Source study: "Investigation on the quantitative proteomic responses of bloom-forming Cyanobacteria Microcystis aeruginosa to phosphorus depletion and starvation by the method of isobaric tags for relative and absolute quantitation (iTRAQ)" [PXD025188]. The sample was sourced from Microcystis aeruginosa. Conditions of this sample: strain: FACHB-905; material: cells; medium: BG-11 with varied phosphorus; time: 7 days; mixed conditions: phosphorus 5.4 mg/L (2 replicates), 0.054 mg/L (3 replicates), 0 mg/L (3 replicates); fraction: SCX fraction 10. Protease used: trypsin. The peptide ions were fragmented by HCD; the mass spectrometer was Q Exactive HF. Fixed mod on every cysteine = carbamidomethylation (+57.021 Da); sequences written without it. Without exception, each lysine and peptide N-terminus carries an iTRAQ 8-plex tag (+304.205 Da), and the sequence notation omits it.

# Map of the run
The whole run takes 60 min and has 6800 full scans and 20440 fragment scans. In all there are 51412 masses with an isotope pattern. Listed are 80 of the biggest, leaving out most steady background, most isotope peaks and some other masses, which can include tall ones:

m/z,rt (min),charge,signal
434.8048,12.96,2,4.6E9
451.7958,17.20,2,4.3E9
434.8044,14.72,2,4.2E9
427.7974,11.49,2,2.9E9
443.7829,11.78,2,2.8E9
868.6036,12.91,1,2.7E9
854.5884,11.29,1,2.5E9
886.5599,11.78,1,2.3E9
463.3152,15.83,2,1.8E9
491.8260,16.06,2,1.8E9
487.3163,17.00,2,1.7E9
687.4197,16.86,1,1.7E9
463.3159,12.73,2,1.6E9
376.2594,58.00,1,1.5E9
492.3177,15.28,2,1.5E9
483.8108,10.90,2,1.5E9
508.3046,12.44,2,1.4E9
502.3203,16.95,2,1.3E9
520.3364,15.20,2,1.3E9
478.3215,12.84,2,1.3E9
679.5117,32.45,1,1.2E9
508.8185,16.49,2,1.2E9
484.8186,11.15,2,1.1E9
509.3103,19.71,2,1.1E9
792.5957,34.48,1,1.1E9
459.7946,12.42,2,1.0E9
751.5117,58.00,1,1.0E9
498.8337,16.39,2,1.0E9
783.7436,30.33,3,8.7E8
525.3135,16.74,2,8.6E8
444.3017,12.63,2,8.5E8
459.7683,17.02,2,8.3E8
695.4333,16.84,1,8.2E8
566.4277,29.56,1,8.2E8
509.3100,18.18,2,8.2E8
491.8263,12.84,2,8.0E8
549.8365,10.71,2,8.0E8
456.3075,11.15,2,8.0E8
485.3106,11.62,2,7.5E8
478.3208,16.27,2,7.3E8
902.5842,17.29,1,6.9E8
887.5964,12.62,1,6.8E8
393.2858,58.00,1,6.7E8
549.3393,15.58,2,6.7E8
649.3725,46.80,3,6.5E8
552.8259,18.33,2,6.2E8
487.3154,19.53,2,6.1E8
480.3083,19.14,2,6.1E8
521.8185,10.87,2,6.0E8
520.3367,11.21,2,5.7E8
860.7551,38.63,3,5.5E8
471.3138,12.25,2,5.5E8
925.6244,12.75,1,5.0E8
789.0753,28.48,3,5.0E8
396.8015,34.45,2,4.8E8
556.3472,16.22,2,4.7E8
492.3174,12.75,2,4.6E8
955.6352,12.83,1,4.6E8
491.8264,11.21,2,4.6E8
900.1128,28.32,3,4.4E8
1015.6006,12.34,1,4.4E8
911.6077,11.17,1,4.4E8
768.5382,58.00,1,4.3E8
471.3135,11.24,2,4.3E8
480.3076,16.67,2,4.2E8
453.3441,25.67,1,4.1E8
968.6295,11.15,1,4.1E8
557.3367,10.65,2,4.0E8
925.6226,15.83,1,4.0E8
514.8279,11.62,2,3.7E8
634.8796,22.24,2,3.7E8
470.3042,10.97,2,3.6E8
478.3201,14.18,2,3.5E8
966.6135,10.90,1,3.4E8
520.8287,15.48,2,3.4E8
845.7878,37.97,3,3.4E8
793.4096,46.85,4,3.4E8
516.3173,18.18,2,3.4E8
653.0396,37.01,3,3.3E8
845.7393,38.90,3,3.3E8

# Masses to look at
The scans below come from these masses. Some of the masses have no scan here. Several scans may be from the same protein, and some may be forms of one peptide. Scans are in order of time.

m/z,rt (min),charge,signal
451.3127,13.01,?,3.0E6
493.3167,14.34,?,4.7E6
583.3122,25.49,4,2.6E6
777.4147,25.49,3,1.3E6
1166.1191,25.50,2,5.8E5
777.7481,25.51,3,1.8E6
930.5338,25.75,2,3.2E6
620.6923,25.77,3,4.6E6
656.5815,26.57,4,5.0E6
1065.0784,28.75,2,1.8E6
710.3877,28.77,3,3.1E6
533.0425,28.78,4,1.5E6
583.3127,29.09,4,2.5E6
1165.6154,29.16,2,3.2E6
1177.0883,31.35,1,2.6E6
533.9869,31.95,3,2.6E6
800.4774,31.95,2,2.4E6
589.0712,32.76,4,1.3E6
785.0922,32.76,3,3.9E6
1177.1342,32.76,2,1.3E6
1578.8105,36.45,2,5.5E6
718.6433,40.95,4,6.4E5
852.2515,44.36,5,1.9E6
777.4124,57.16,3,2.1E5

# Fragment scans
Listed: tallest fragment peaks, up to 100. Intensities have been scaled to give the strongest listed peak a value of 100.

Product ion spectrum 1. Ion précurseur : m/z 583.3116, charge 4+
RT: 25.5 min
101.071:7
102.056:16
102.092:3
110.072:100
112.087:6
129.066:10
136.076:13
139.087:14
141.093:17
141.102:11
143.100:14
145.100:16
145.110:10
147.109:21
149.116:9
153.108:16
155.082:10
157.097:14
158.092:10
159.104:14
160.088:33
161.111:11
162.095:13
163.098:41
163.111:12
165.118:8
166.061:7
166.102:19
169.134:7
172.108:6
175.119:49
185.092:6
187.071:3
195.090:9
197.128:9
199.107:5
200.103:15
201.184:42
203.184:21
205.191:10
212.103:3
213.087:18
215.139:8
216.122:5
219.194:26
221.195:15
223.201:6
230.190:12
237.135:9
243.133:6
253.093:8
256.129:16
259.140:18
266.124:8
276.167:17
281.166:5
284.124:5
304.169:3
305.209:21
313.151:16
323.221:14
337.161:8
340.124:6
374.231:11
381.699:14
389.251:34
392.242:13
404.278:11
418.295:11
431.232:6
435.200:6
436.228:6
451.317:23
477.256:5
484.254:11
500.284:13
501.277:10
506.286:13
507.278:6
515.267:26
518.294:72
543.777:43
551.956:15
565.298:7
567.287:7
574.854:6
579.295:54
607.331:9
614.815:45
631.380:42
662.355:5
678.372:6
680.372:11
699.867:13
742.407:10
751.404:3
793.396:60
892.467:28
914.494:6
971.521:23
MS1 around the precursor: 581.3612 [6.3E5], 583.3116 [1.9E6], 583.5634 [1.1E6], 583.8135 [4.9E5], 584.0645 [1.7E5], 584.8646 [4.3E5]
Peak identities:
110.072	Imm-H
518.294	y4
793.396	b5
579.295	b9++
175.119	y1
614.815	b10++
543.777	b8++
631.380	y5
389.251	y3
892.467	b6
515.267	b7++
971.521	y9-H2O
259.140	y2-NH3
276.167	y2
102.056	Imm-E
200.103	int(GAA)
699.867	b12++
506.286	b2
500.284	y4-H2O
392.242	b1
742.407	y6-H2O
158.092	y1-NH3
129.066	int(GA)
607.331	b3
197.128	int(LT-H2O)
237.135	int(VH)
215.139	int(LT)
337.161	int(HGAA)
266.124	int(HGA)
101.071	int(GA-CO)
243.133	int(EI)
112.087	Imm-R-NH3
914.494	y8-H2O
678.372	b4
431.232	y7++
662.355	b11-H2O++
187.071	int(AD)
Top hit: SNTADVHGAALGATEIELTR
Confidence: 0.99

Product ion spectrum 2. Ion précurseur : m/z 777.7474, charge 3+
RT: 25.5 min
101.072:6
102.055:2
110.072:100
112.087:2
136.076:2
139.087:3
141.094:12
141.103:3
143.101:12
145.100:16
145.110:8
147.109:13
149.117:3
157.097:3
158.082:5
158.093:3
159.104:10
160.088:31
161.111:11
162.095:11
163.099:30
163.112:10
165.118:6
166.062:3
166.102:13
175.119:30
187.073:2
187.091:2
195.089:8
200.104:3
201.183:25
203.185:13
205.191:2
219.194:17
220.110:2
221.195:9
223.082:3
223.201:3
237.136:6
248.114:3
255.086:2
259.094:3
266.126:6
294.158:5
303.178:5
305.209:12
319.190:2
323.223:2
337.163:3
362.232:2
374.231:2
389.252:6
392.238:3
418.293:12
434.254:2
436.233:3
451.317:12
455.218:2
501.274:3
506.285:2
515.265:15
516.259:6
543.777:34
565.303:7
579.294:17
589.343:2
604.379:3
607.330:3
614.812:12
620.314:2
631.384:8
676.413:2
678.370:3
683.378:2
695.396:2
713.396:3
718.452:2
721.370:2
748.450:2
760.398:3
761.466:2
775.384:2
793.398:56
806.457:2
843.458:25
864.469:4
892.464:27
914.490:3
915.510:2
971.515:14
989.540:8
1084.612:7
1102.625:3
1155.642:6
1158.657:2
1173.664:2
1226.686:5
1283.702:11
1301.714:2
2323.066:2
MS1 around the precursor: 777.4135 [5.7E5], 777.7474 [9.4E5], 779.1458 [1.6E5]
Peak identities:
110.072	Imm-H
793.398	b5
543.777	b8++
175.119	y1
892.464	b6
843.458	y7-H2O
579.294	b9++
515.265	b7++
971.515	y9-H2O
614.812	b10++
1283.702	y13-H2O
631.384	y5
195.089	int(HG)
989.540	y9
1084.612	y10-H2O
266.126	int(HGA)
1155.642	y11-H2O
237.136	int(VH)
389.252	y3
1226.686	y12-H2O
294.158	int(VHG)
864.469	a6
914.490	y8-H2O
337.163	int(HGAA)
1102.625	y10
392.238	b1
501.274	y4-NH3
678.370	b4
607.330	b3
158.093	y1-NH3
200.104	int(GAA)
1301.714	y13
1173.664	y11
775.384	b5-H2O
102.055	Imm-E
112.087	Imm-R-NH3
187.073	int(AD)
506.285	b2
Top hit: SNTADVHGAALGATEIELTR at M+1
Confidence: 0.99

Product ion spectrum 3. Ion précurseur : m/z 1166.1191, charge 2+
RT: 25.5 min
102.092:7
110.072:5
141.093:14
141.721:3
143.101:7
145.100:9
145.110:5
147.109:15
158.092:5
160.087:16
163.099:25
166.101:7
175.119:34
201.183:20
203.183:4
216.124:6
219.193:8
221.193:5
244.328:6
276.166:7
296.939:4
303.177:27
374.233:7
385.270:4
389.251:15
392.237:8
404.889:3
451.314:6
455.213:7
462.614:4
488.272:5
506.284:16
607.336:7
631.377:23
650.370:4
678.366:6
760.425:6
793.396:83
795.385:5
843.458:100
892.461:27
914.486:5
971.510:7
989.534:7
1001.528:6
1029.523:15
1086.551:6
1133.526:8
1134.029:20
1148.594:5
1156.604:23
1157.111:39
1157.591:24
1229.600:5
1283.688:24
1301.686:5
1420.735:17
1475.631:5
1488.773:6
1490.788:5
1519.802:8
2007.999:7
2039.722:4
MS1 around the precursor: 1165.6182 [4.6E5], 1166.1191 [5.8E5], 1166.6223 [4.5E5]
Peak identities:
843.458	y7-H2O
793.396	b5
1157.111	precursor-NH3++
175.119	y1
892.461	b6
1157.591	b9
1283.688	y13-H2O
1156.604	precursor-H2O++
631.377	y5
1420.735	y14-H2O
506.284	b2
1029.523	b7
389.251	y3
392.237	b1
1519.802	y15-H2O
971.510	b17++
607.336	b3
276.166	y2
989.534	y9
678.366	b4
1001.528	a7
760.425	y6
1086.551	b8
1301.686	y13
110.072	Imm-H
488.272	b2-H2O
914.486	y8-H2O
158.092	y1-NH3
Top hit: SNTADVHGAALGATEIELTR at M+1
Confidence: 0.99

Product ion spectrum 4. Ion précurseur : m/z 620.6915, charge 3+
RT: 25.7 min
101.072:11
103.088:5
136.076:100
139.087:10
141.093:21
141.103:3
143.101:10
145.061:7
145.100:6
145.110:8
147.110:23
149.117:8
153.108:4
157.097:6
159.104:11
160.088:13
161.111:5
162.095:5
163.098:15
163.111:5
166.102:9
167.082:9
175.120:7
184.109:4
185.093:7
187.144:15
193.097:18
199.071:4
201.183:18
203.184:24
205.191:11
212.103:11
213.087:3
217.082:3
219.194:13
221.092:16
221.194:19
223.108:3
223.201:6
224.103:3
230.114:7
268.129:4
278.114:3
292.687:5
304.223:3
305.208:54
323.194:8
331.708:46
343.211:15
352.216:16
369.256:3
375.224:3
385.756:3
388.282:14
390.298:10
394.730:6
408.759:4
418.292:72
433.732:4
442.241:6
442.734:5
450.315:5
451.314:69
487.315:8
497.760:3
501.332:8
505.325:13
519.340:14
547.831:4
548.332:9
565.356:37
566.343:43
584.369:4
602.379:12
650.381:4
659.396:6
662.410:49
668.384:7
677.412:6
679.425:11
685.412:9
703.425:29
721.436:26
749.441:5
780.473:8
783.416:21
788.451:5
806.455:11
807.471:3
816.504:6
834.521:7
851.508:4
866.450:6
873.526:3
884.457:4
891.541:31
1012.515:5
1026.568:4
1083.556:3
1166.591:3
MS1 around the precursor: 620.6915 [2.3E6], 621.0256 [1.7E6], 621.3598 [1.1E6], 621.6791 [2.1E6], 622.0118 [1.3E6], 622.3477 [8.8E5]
Peak identities:
136.076	Imm-Y
418.292	b1
451.314	y1
662.410	y3
331.708	y3++
565.356	y2
891.541	b6
703.425	b4-H2O
721.436	b4
193.097	int(GY-CO)
221.092	int(GY)
519.340	b2
602.379	b3-H2O
212.103	int(PN)
806.455	y5
390.298	a1
548.332	y2-NH3
167.082	int(SP-H2O)
323.194	y3-NH3++
501.332	b2-H2O
185.093	int(SP)
834.521	b5
145.061	int(GS)
816.504	b5-H2O
157.097	int(SP-CO)
394.730	y5-H2O++
749.441	y4
788.451	y5-H2O
184.109	int(PN-CO)
873.526	b6-H2O
375.224	y4++
278.114	int(GYG)
Top hit: ITTTIGYGSPNK
Confidence: 0.99

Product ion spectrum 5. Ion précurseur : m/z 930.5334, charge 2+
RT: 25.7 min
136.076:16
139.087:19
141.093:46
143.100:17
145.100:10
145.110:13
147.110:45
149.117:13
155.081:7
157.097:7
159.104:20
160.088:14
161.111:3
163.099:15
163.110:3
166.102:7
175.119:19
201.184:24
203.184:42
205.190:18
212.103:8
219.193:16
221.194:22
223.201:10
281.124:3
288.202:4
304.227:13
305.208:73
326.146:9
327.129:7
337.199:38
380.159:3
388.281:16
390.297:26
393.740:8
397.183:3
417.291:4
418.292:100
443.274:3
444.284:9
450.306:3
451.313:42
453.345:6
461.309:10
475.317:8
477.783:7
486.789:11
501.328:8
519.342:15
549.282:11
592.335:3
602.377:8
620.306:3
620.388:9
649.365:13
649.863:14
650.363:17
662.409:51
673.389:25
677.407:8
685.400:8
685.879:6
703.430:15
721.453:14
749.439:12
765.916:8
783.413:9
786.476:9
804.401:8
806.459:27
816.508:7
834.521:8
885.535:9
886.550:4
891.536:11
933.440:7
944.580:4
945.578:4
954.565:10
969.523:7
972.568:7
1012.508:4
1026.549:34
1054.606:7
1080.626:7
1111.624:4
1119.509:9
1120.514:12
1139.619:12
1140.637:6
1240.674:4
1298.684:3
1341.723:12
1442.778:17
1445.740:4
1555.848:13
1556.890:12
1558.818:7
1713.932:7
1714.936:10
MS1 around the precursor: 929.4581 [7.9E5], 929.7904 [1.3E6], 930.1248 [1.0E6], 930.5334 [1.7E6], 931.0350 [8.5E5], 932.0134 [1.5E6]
The same neutral mass as scan 4, in a different charge state and at about the same time. Recurring here: that scan's b1, b2, b5, b6, y1, y3, y4 and y5.
Peak identities:
418.292	b1
662.409	y3
451.313	y1
1026.549	y7
806.459	y5
390.297	a1
1442.778	y11
136.076	Imm-Y
519.342	b2
703.430	b4-H2O
1139.619	y8
749.439	y4
1341.723	y10
891.536	b6
620.388	b3
602.377	b3-H2O
501.328	b2-H2O
834.521	b5
1054.606	b7
969.523	y6
816.508	b5-H2O
1240.674	y9
1111.624	b8
Top hit: ITTTIGYGSPNK
Confidence: 0.99

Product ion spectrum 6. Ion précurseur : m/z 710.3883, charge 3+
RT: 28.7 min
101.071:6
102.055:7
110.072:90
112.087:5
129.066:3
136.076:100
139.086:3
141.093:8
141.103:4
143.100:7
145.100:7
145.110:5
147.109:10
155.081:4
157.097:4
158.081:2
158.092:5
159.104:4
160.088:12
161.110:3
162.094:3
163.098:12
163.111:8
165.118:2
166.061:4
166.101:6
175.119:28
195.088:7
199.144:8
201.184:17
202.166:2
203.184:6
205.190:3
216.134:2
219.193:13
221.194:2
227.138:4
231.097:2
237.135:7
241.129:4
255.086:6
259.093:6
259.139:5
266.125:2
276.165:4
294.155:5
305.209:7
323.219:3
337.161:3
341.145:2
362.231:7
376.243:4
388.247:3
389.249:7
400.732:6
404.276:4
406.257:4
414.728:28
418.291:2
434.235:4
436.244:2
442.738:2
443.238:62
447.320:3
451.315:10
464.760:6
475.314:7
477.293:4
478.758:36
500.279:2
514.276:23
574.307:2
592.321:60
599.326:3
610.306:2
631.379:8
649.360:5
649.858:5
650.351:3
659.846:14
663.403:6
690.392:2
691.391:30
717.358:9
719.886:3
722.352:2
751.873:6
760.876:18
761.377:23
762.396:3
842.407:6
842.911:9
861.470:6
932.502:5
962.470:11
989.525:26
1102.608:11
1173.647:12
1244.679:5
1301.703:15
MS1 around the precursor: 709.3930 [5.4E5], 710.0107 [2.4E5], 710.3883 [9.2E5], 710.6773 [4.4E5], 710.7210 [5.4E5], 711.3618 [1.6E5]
Compared with scan 1, the neutral mass is about 201.07 Da lighter. Shared peaks include that scan's y1, y2, y3 and y5. Shifted by that mass, divided by the ion's charge: scan 1's b3 to 406.257 (b1 here), b4 to 477.293 (b2 here), b5 to 592.321 (b3 here), b6 to 691.391 (b4 here), b7++ to 414.728 (b5++ here).
Peak identities:
110.072	Imm-H
443.238	b6++
592.321	b3
478.758	b7++
691.391	b4
175.119	y1
414.728	b5++
989.525	y9
514.276	b8++
1301.703	y13
1173.647	y11
1102.608	y10
631.379	y5
305.209	tag ion
237.135	int(VH)
195.088	int(HG)
389.249	y3
102.055	Imm-E
861.470	y7
101.071	int(GA-CO)
112.087	Imm-R-NH3
294.155	int(VHG)
158.092	y1-NH3
932.502	y8
259.139	y2-NH3
1244.679	y12
477.293	b2
406.257	b1
276.165	y2
434.235	b6-H2O++
129.066	int(GA)
719.886	y14++
337.161	int(HGAA)
599.326	b10++
266.125	int(HGA)
574.307	b3-H2O
231.097	int(TE)
500.279	y4-H2O
Top hit: TADVHGAALGATEIELTR
Confidence: 0.99

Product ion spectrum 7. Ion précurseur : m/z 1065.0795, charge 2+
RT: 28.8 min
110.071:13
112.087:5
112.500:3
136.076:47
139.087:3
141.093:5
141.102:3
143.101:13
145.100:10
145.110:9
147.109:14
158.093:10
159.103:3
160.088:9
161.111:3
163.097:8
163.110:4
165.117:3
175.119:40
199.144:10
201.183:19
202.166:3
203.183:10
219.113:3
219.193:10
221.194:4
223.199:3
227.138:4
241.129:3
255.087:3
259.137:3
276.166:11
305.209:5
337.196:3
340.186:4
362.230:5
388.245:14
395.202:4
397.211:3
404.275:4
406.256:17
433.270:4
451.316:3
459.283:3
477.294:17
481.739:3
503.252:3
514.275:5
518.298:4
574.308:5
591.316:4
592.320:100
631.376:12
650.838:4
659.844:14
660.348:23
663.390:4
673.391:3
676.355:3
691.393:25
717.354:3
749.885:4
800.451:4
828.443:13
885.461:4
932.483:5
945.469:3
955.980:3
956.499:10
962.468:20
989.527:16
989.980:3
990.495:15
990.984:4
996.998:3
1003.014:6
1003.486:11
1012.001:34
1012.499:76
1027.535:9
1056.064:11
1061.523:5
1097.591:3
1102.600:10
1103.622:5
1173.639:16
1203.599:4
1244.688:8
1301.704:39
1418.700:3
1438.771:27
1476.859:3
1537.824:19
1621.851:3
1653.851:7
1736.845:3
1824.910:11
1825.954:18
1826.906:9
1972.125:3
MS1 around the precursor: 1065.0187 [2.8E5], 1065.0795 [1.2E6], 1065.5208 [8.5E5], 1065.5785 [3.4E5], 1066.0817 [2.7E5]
Same neutral mass as scan 6, in a different charge state and at about the same time. Shared peaks include scan 6's y2, y5, y8, y9, y10, y11, y12 and y13.
Peak identities:
592.320	b3
175.119	y1
1301.704	y13
1438.771	y14
691.393	b4
1537.824	y15
406.256	b1
477.294	b2
989.527	y9
1173.639	y11
110.071	Imm-H
828.443	b5
631.376	y5
1056.064	precursor-H2O++
276.166	y2
956.499	b7
1102.600	y10
158.093	y1-NH3
1027.535	b8
1244.688	y12
574.308	b3-H2O
305.209	tag ion
112.087	Imm-R-NH3
932.483	y8
800.451	a5
885.461	b6
749.885	b13++
663.390	a4
518.298	y4
676.355	b12-H2O++
259.137	y2-NH3
459.283	b2-H2O
673.391	b4-H2O
Top hit: TADVHGAALGATEIELTR
Confidence: 0.99

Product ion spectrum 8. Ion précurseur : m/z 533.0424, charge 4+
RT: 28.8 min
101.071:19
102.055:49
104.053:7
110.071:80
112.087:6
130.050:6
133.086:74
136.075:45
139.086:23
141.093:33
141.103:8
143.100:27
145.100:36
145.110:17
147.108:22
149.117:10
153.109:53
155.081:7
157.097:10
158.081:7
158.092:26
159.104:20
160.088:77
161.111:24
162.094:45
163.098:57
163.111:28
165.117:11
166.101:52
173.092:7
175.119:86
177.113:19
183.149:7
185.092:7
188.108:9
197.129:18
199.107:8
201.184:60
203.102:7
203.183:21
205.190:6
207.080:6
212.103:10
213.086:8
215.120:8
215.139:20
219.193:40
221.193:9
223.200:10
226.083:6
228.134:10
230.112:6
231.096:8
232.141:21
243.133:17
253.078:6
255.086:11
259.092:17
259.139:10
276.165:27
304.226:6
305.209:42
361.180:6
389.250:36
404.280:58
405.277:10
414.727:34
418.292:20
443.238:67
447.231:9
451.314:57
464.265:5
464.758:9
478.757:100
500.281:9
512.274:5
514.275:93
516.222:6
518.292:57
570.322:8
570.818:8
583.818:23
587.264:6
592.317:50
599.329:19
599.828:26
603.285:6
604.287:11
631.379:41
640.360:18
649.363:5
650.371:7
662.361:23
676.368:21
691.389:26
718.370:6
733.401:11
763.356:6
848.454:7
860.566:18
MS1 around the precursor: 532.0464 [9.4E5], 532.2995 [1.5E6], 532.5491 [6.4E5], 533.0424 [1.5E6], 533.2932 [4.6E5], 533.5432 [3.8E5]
The same neutral mass as scan 6, in a different charge state and at about the same time. Shared peaks include scan 6's b6++, b7++, b8++, b10++, y1, y2, y3 and y5.
Peak identities:
478.757	b7++
514.275	b8++
175.119	y1
110.071	Imm-H
443.238	b6++
518.292	y4
592.317	b3
102.055	Imm-E
305.209	tag ion
631.379	y5
389.250	y3
414.727	b5++
276.165	y2
599.828	b10++ isotope
158.092	y1-NH3
691.389	b4
676.368	b12-H2O++
599.329	b10++
259.139	y2-NH3
212.103	int(GAT-H2O)
500.281	y4-H2O
570.818	b9++
112.087	Imm-R-NH3
230.112	int(GAT)
Top hit: TADVHGAALGATEIELTR
Confidence: 0.99

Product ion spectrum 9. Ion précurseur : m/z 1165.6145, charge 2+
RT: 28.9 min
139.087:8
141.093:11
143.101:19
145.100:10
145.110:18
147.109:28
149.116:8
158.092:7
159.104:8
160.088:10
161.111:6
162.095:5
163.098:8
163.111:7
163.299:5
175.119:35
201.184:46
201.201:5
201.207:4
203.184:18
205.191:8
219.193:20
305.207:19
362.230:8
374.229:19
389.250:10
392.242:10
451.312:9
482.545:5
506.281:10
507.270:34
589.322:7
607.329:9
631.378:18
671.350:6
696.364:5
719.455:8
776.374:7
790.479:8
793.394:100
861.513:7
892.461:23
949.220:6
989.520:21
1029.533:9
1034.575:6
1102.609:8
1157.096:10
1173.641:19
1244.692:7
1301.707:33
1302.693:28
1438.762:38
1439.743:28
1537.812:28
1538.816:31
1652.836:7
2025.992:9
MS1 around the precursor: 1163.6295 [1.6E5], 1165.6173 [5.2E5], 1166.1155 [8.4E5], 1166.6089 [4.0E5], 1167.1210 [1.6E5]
Same neutral mass as scan 1, at another charge, but 3 min later. The peaks in common include scan 1's b1, b2, b3, b5, b6, y1, y3 and y5.
Peak identities:
793.394	b5
1438.762	y14
175.119	y1
1301.707	y13
1538.816	y15 isotope
1537.812	y15
892.461	b6
989.520	y9
1173.641	y11
631.378	y5
506.281	b2
389.250	y3
392.242	b1
1157.096	precursor-NH3++
1029.533	b7
607.329	b3
1102.609	y10
589.322	b3-H2O
1652.836	y16
1244.692	y12
158.092	y1-NH3
776.374	b5-NH3
671.350	b11++
Top hit: SNTADVHGAALGATEIELTR
Confidence: 0.99

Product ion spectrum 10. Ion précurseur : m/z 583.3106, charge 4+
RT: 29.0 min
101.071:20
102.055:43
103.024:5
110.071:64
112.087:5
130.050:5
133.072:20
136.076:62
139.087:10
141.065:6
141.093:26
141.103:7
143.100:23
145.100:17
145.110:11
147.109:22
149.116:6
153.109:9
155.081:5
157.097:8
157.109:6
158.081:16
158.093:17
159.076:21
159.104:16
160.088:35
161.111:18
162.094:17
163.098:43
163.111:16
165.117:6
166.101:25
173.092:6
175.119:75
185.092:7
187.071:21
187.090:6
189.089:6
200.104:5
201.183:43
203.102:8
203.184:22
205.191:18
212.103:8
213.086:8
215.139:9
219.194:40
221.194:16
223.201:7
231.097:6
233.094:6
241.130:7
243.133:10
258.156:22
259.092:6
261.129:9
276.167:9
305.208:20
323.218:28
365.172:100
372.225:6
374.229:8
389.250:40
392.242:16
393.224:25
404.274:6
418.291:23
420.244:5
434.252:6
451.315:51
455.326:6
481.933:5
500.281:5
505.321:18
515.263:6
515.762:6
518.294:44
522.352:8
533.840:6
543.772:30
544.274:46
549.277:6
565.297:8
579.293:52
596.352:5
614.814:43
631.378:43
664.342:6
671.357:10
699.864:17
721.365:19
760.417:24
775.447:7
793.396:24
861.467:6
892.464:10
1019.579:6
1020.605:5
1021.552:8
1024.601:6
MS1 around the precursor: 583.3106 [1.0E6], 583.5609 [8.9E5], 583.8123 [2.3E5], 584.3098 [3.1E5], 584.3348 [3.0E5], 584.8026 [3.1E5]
Same neutral mass as scan 9, in a different charge state and at about the same time. Shared peaks include that scan's b1, b5, b6, b11++, y1, y3 and y5.
Peak identities:
175.119	y1
110.071	Imm-H
579.293	b9++
518.294	y4
631.378	y5
614.814	b10++
102.055	Imm-E
389.250	y3
543.772	b8++
760.417	y6
793.396	b5
258.156	y2-H2O
158.093	y1-NH3
699.864	b12++
392.242	b1
892.464	b6
671.357	b11++
276.167	y2
515.762	b7++ isotope
157.109	y1-H2O
515.263	b7++
861.467	y7
372.225	y3-NH3
500.281	y4-H2O
112.087	Imm-R-NH3
200.104	int(GAA)
Top hit: SNTADVHGAALGATEIELTR
Confidence: 0.99

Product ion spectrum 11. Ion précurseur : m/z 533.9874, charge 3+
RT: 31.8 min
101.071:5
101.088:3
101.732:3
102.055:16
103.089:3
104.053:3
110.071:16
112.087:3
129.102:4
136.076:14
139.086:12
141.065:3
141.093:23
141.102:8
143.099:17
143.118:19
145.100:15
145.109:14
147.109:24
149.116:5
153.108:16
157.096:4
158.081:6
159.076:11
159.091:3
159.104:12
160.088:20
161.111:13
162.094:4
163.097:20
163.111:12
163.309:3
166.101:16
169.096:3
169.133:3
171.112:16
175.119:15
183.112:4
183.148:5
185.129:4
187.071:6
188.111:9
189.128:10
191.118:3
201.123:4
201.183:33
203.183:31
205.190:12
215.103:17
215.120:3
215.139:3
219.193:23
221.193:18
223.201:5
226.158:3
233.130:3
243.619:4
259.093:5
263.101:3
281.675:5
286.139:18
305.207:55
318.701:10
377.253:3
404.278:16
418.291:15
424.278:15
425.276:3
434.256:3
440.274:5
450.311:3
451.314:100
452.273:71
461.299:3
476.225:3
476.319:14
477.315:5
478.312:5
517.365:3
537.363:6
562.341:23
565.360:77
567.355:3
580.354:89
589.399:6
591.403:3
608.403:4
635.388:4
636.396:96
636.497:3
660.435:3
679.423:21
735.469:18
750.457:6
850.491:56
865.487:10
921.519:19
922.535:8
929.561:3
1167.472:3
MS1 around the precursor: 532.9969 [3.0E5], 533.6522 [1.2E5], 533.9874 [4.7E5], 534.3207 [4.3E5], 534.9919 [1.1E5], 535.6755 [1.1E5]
Peak identities:
451.314	y1
636.396	b3
580.354	y2
565.360	b2
452.273	b1
850.491	b5
562.341	y2-H2O
679.423	y3
143.118	int(AV-CO)
921.519	b6
286.139	int(AVD)
735.469	b4
215.103	int(VD)
171.112	int(AV)
102.055	Imm-E
424.278	a1
159.076	int(DA-CO)
865.487	y5
537.363	a2
187.071	int(DA)
750.457	y4
281.675	y2-H2O++
608.403	a3
226.158	y1++
Top hit: FLAVDAVEK
Confidence: 0.99

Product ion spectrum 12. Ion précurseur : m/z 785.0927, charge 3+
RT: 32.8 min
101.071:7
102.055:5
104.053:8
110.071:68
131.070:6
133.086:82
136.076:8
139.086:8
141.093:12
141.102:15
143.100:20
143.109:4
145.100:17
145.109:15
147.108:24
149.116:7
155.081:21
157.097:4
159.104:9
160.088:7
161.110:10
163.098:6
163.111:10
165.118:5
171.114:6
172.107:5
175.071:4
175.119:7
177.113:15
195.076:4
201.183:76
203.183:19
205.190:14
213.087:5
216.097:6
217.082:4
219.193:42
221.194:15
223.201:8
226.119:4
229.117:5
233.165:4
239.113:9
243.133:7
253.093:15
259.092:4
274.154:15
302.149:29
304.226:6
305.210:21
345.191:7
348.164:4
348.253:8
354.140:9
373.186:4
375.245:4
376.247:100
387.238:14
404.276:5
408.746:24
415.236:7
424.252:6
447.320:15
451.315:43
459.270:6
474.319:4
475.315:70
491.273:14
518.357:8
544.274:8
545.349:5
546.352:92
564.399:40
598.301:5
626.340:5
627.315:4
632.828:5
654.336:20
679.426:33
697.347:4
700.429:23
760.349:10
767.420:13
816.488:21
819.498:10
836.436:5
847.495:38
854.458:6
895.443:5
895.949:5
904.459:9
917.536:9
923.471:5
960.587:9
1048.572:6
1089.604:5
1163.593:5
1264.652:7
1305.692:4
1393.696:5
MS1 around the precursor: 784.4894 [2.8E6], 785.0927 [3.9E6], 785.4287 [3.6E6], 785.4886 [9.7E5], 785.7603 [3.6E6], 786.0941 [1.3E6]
Peak identities:
376.247	b1
546.352	b3
475.315	b2
110.071	Imm-H
451.315	y1
564.399	y2
847.495	b6
679.426	y3
302.149	int(PGF)
408.746	y4++
700.429	b5
816.488	y4
305.210	tag ion
155.081	int(PG)
253.093	int(HD)
447.320	a2
819.498	a6
960.587	b7
917.536	y5
239.113	int(TH)
354.140	int(THD)
904.459	y13++
104.053	Imm-M
544.274	int(PGFIE)
348.253	a1
518.357	a3
243.133	int(IE)
1264.652	y8
459.270	y5++
1048.572	y6
171.114	int(VA)
895.949	y13-NH3++
1393.696	y9
229.117	int(DL)
1163.593	y7
632.828	y8++
102.055	Imm-E
895.443	b14++
226.119	int(APG)
373.186	int(APGF)
217.082	int(TD)
1305.692	b10
697.347	y9++
Top hit: AVAPGFIETDMTHDLK
Confidence: 0.99

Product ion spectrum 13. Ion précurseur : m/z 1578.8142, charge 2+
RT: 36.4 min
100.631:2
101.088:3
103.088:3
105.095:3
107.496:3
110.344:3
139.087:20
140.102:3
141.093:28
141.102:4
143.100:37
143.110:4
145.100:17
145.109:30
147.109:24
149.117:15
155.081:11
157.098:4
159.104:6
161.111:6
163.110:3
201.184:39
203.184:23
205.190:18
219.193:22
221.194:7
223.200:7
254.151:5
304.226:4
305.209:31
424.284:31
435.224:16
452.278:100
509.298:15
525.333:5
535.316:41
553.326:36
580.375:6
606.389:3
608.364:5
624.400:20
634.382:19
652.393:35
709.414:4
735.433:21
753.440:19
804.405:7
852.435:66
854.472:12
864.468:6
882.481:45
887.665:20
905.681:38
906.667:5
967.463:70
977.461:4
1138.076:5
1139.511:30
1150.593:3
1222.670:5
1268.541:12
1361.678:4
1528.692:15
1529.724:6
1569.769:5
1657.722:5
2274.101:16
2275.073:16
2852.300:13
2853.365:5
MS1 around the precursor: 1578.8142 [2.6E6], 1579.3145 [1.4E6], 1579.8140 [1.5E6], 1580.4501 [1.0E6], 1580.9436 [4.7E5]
Peak identities:
452.278	b1
967.463	y8
852.435	y7
882.481	b5
535.316	b2-H2O
553.326	b2
652.393	b3
424.284	a1
305.209	tag ion
1139.511	y10
735.433	b4-H2O
624.400	a3
634.382	b3-H2O
753.440	b4
435.224	y4
2274.101	y17
1528.692	y13
1268.541	y11
155.081	int(PG)
864.468	b5-H2O
1569.769	precursor-NH3++
1657.722	y14
525.333	a2
709.414	int(KEF)
157.098	int(GV)
Top hit: FTVTEPSKEFIEGDDRFNPGVY at M+1
Confidence: 0.99

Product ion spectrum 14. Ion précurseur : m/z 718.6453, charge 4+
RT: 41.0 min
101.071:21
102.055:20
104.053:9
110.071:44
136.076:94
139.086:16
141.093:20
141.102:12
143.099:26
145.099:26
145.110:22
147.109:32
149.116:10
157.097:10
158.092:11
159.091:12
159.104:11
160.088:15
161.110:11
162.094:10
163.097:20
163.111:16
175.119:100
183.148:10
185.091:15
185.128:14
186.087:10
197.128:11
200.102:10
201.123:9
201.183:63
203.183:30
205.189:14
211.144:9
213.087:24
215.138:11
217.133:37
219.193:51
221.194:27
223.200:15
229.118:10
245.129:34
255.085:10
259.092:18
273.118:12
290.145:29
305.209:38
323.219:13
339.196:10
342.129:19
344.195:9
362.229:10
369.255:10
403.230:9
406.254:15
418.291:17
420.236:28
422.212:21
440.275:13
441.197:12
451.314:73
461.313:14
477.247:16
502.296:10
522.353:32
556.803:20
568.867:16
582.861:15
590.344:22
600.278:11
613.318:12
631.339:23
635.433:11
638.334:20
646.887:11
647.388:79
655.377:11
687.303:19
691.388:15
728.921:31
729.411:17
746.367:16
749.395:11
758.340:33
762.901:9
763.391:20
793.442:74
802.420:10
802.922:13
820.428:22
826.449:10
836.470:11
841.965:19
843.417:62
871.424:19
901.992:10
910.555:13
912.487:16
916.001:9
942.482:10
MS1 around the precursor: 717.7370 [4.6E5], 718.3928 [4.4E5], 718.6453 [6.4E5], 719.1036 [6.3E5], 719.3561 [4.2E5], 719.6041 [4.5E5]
Peak identities:
175.119	y1
136.076	Imm-Y
647.388	b6++
793.442	b8++
843.417	y7
305.209	tag ion
728.921	b7++
290.145	y2
631.339	y5
422.212	y7++
102.055	Imm-E
841.965	b9++
342.129	int(PDE)
746.367	y6
582.861	b5++
461.313	b3++
441.197	int(VPDE)
159.091	Imm-W
273.118	y2-NH3
158.092	y1-NH3
369.255	b1++
942.482	y8
502.296	y4
344.195	int(PFV)
403.230	y3
Top hit: KALGWEYEPFVVPDEVLN(deam)R at M+1
Confidence: 0.40

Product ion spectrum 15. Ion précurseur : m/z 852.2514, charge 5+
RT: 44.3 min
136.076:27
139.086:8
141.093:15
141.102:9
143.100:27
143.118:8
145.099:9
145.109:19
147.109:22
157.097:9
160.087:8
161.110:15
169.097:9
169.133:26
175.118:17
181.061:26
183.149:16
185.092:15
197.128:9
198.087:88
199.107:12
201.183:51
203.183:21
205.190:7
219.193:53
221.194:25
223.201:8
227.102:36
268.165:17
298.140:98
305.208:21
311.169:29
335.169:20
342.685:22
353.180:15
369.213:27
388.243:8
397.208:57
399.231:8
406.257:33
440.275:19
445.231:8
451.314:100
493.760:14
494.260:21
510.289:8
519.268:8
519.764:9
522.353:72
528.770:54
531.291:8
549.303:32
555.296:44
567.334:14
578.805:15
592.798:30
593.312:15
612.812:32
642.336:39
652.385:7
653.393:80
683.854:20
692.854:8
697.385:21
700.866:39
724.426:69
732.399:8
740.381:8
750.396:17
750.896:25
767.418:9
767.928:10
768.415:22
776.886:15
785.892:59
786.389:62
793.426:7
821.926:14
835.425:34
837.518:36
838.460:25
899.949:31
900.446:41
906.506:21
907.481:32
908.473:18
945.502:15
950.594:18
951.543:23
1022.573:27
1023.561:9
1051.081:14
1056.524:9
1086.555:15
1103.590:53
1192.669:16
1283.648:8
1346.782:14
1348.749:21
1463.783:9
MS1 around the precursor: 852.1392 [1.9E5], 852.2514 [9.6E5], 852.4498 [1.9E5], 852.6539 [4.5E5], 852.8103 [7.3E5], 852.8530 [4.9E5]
Peak identities:
786.389	b12++ isotope
785.892	b12++
900.446	b14++ isotope
642.336	b9++
835.425	b13++
406.257	b1
899.949	b14++
592.798	b8++
1022.573	y10
369.213	int(TGPL)
838.460	y8
951.543	y9
768.415	y7 isotope
697.385	b4
1348.749	y14
683.854	b10-H2O++
908.473	y19-NH3++
750.396	y7-NH3
268.165	int(GPL)
175.118	y1
1192.669	y12
945.502	y20++
776.886	b12-H2O++
567.334	y5
767.928	y16++
1463.783	y15
767.418	y7
732.399	y15++
692.854	b10++
519.268	b7++
1283.648	b9
Top hit: TPGHPENFVTEGVEVTTGPLGQGIAN(deam)GVGLALAEAHLAAR at M+1
Confidence: 0.90

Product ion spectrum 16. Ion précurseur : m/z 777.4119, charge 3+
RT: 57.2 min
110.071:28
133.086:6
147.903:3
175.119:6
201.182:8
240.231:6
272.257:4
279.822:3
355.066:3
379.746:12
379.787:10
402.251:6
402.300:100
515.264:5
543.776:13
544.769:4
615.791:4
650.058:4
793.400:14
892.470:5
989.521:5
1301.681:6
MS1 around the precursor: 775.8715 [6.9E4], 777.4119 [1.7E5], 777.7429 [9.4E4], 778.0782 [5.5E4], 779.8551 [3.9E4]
Same neutral mass as scan 9, in a different charge state, but 28 min later. Shared peaks include scan 9's b5, b6, y1, y9 and y13.
Peak identities:
110.071	Imm-H
793.400	b5
543.776	b8++
175.119	y1
1301.681	y13
989.521	y9
892.470	b6
515.264	b7++
Top hit: SNTADVHGAALGATEIELTR
Confidence: 0.90

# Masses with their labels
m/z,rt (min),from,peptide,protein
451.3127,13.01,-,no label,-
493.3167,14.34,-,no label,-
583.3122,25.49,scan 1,SNTADVHGAALGATEIELTR,Transketolase (B0JUD1)
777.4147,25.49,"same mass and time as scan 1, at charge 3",SNTADVHGAALGATEIELTR,Transketolase (B0JUD1)
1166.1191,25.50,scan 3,SNTADVHGAALGATEIELTR at M+1,Transketolase (B0JUD1)
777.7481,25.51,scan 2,SNTADVHGAALGATEIELTR at M+1,Transketolase (B0JUD1)
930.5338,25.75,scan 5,ITTTIGYGSPNK,Transketolase (B0JUD1)
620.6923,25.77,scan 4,ITTTIGYGSPNK,Transketolase (B0JUD1)
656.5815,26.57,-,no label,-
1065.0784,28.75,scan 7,TADVHGAALGATEIELTR,Transketolase (B0JUD1)
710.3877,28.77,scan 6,TADVHGAALGATEIELTR,Transketolase (B0JUD1)
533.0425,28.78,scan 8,TADVHGAALGATEIELTR,Transketolase (B0JUD1)
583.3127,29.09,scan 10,SNTADVHGAALGATEIELTR,Transketolase (B0JUD1)
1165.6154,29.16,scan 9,SNTADVHGAALGATEIELTR,Transketolase (B0JUD1)
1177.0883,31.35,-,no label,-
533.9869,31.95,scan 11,FLAVDAVEK,Transketolase (B0JUD1)
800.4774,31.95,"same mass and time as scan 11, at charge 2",FLAVDAVEK,Transketolase (B0JUD1)
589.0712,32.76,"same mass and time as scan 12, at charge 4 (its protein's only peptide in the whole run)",AVAPGFIETDMTHDLK,3-oxoacyl-[acyl-carrier-protein] reductase (B0JMC7) (rests on one peptide)
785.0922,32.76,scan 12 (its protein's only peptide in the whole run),AVAPGFIETDMTHDLK,3-oxoacyl-[acyl-carrier-protein] reductase (B0JMC7) (rests on one peptide)
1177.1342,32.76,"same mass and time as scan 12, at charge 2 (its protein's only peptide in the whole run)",AVAPGFIETDMTHDLK,3-oxoacyl-[acyl-carrier-protein] reductase (B0JMC7) (rests on one peptide)
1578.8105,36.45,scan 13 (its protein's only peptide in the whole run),FTVTEPSKEFIEGDDRFNPGVY at M+1,psbU (rests on one peptide)
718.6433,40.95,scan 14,KALGWEYEPFVVPDEVLN(deam)R at M+1 (only a guess),"Transketolase (B0JUD1), if the peptide is right"
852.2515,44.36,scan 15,TPGHPENFVTEGVEVTTGPLGQGIAN(deam)GVGLALAEAHLAAR at M+1,Transketolase (B0JUD1)
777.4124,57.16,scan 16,SNTADVHGAALGATEIELTR,Transketolase (B0JUD1)

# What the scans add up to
- Scans 1, 2, 3, 4, 5, 6, 7, 8, 9, 10, 11, 15 and 16: 5 peptides of Transketolase (MAE_14970, B0JUD1). These scans cover residues 18-26, 103-142 and 250-281 of its 668 residues. Scan 14 may belong here too.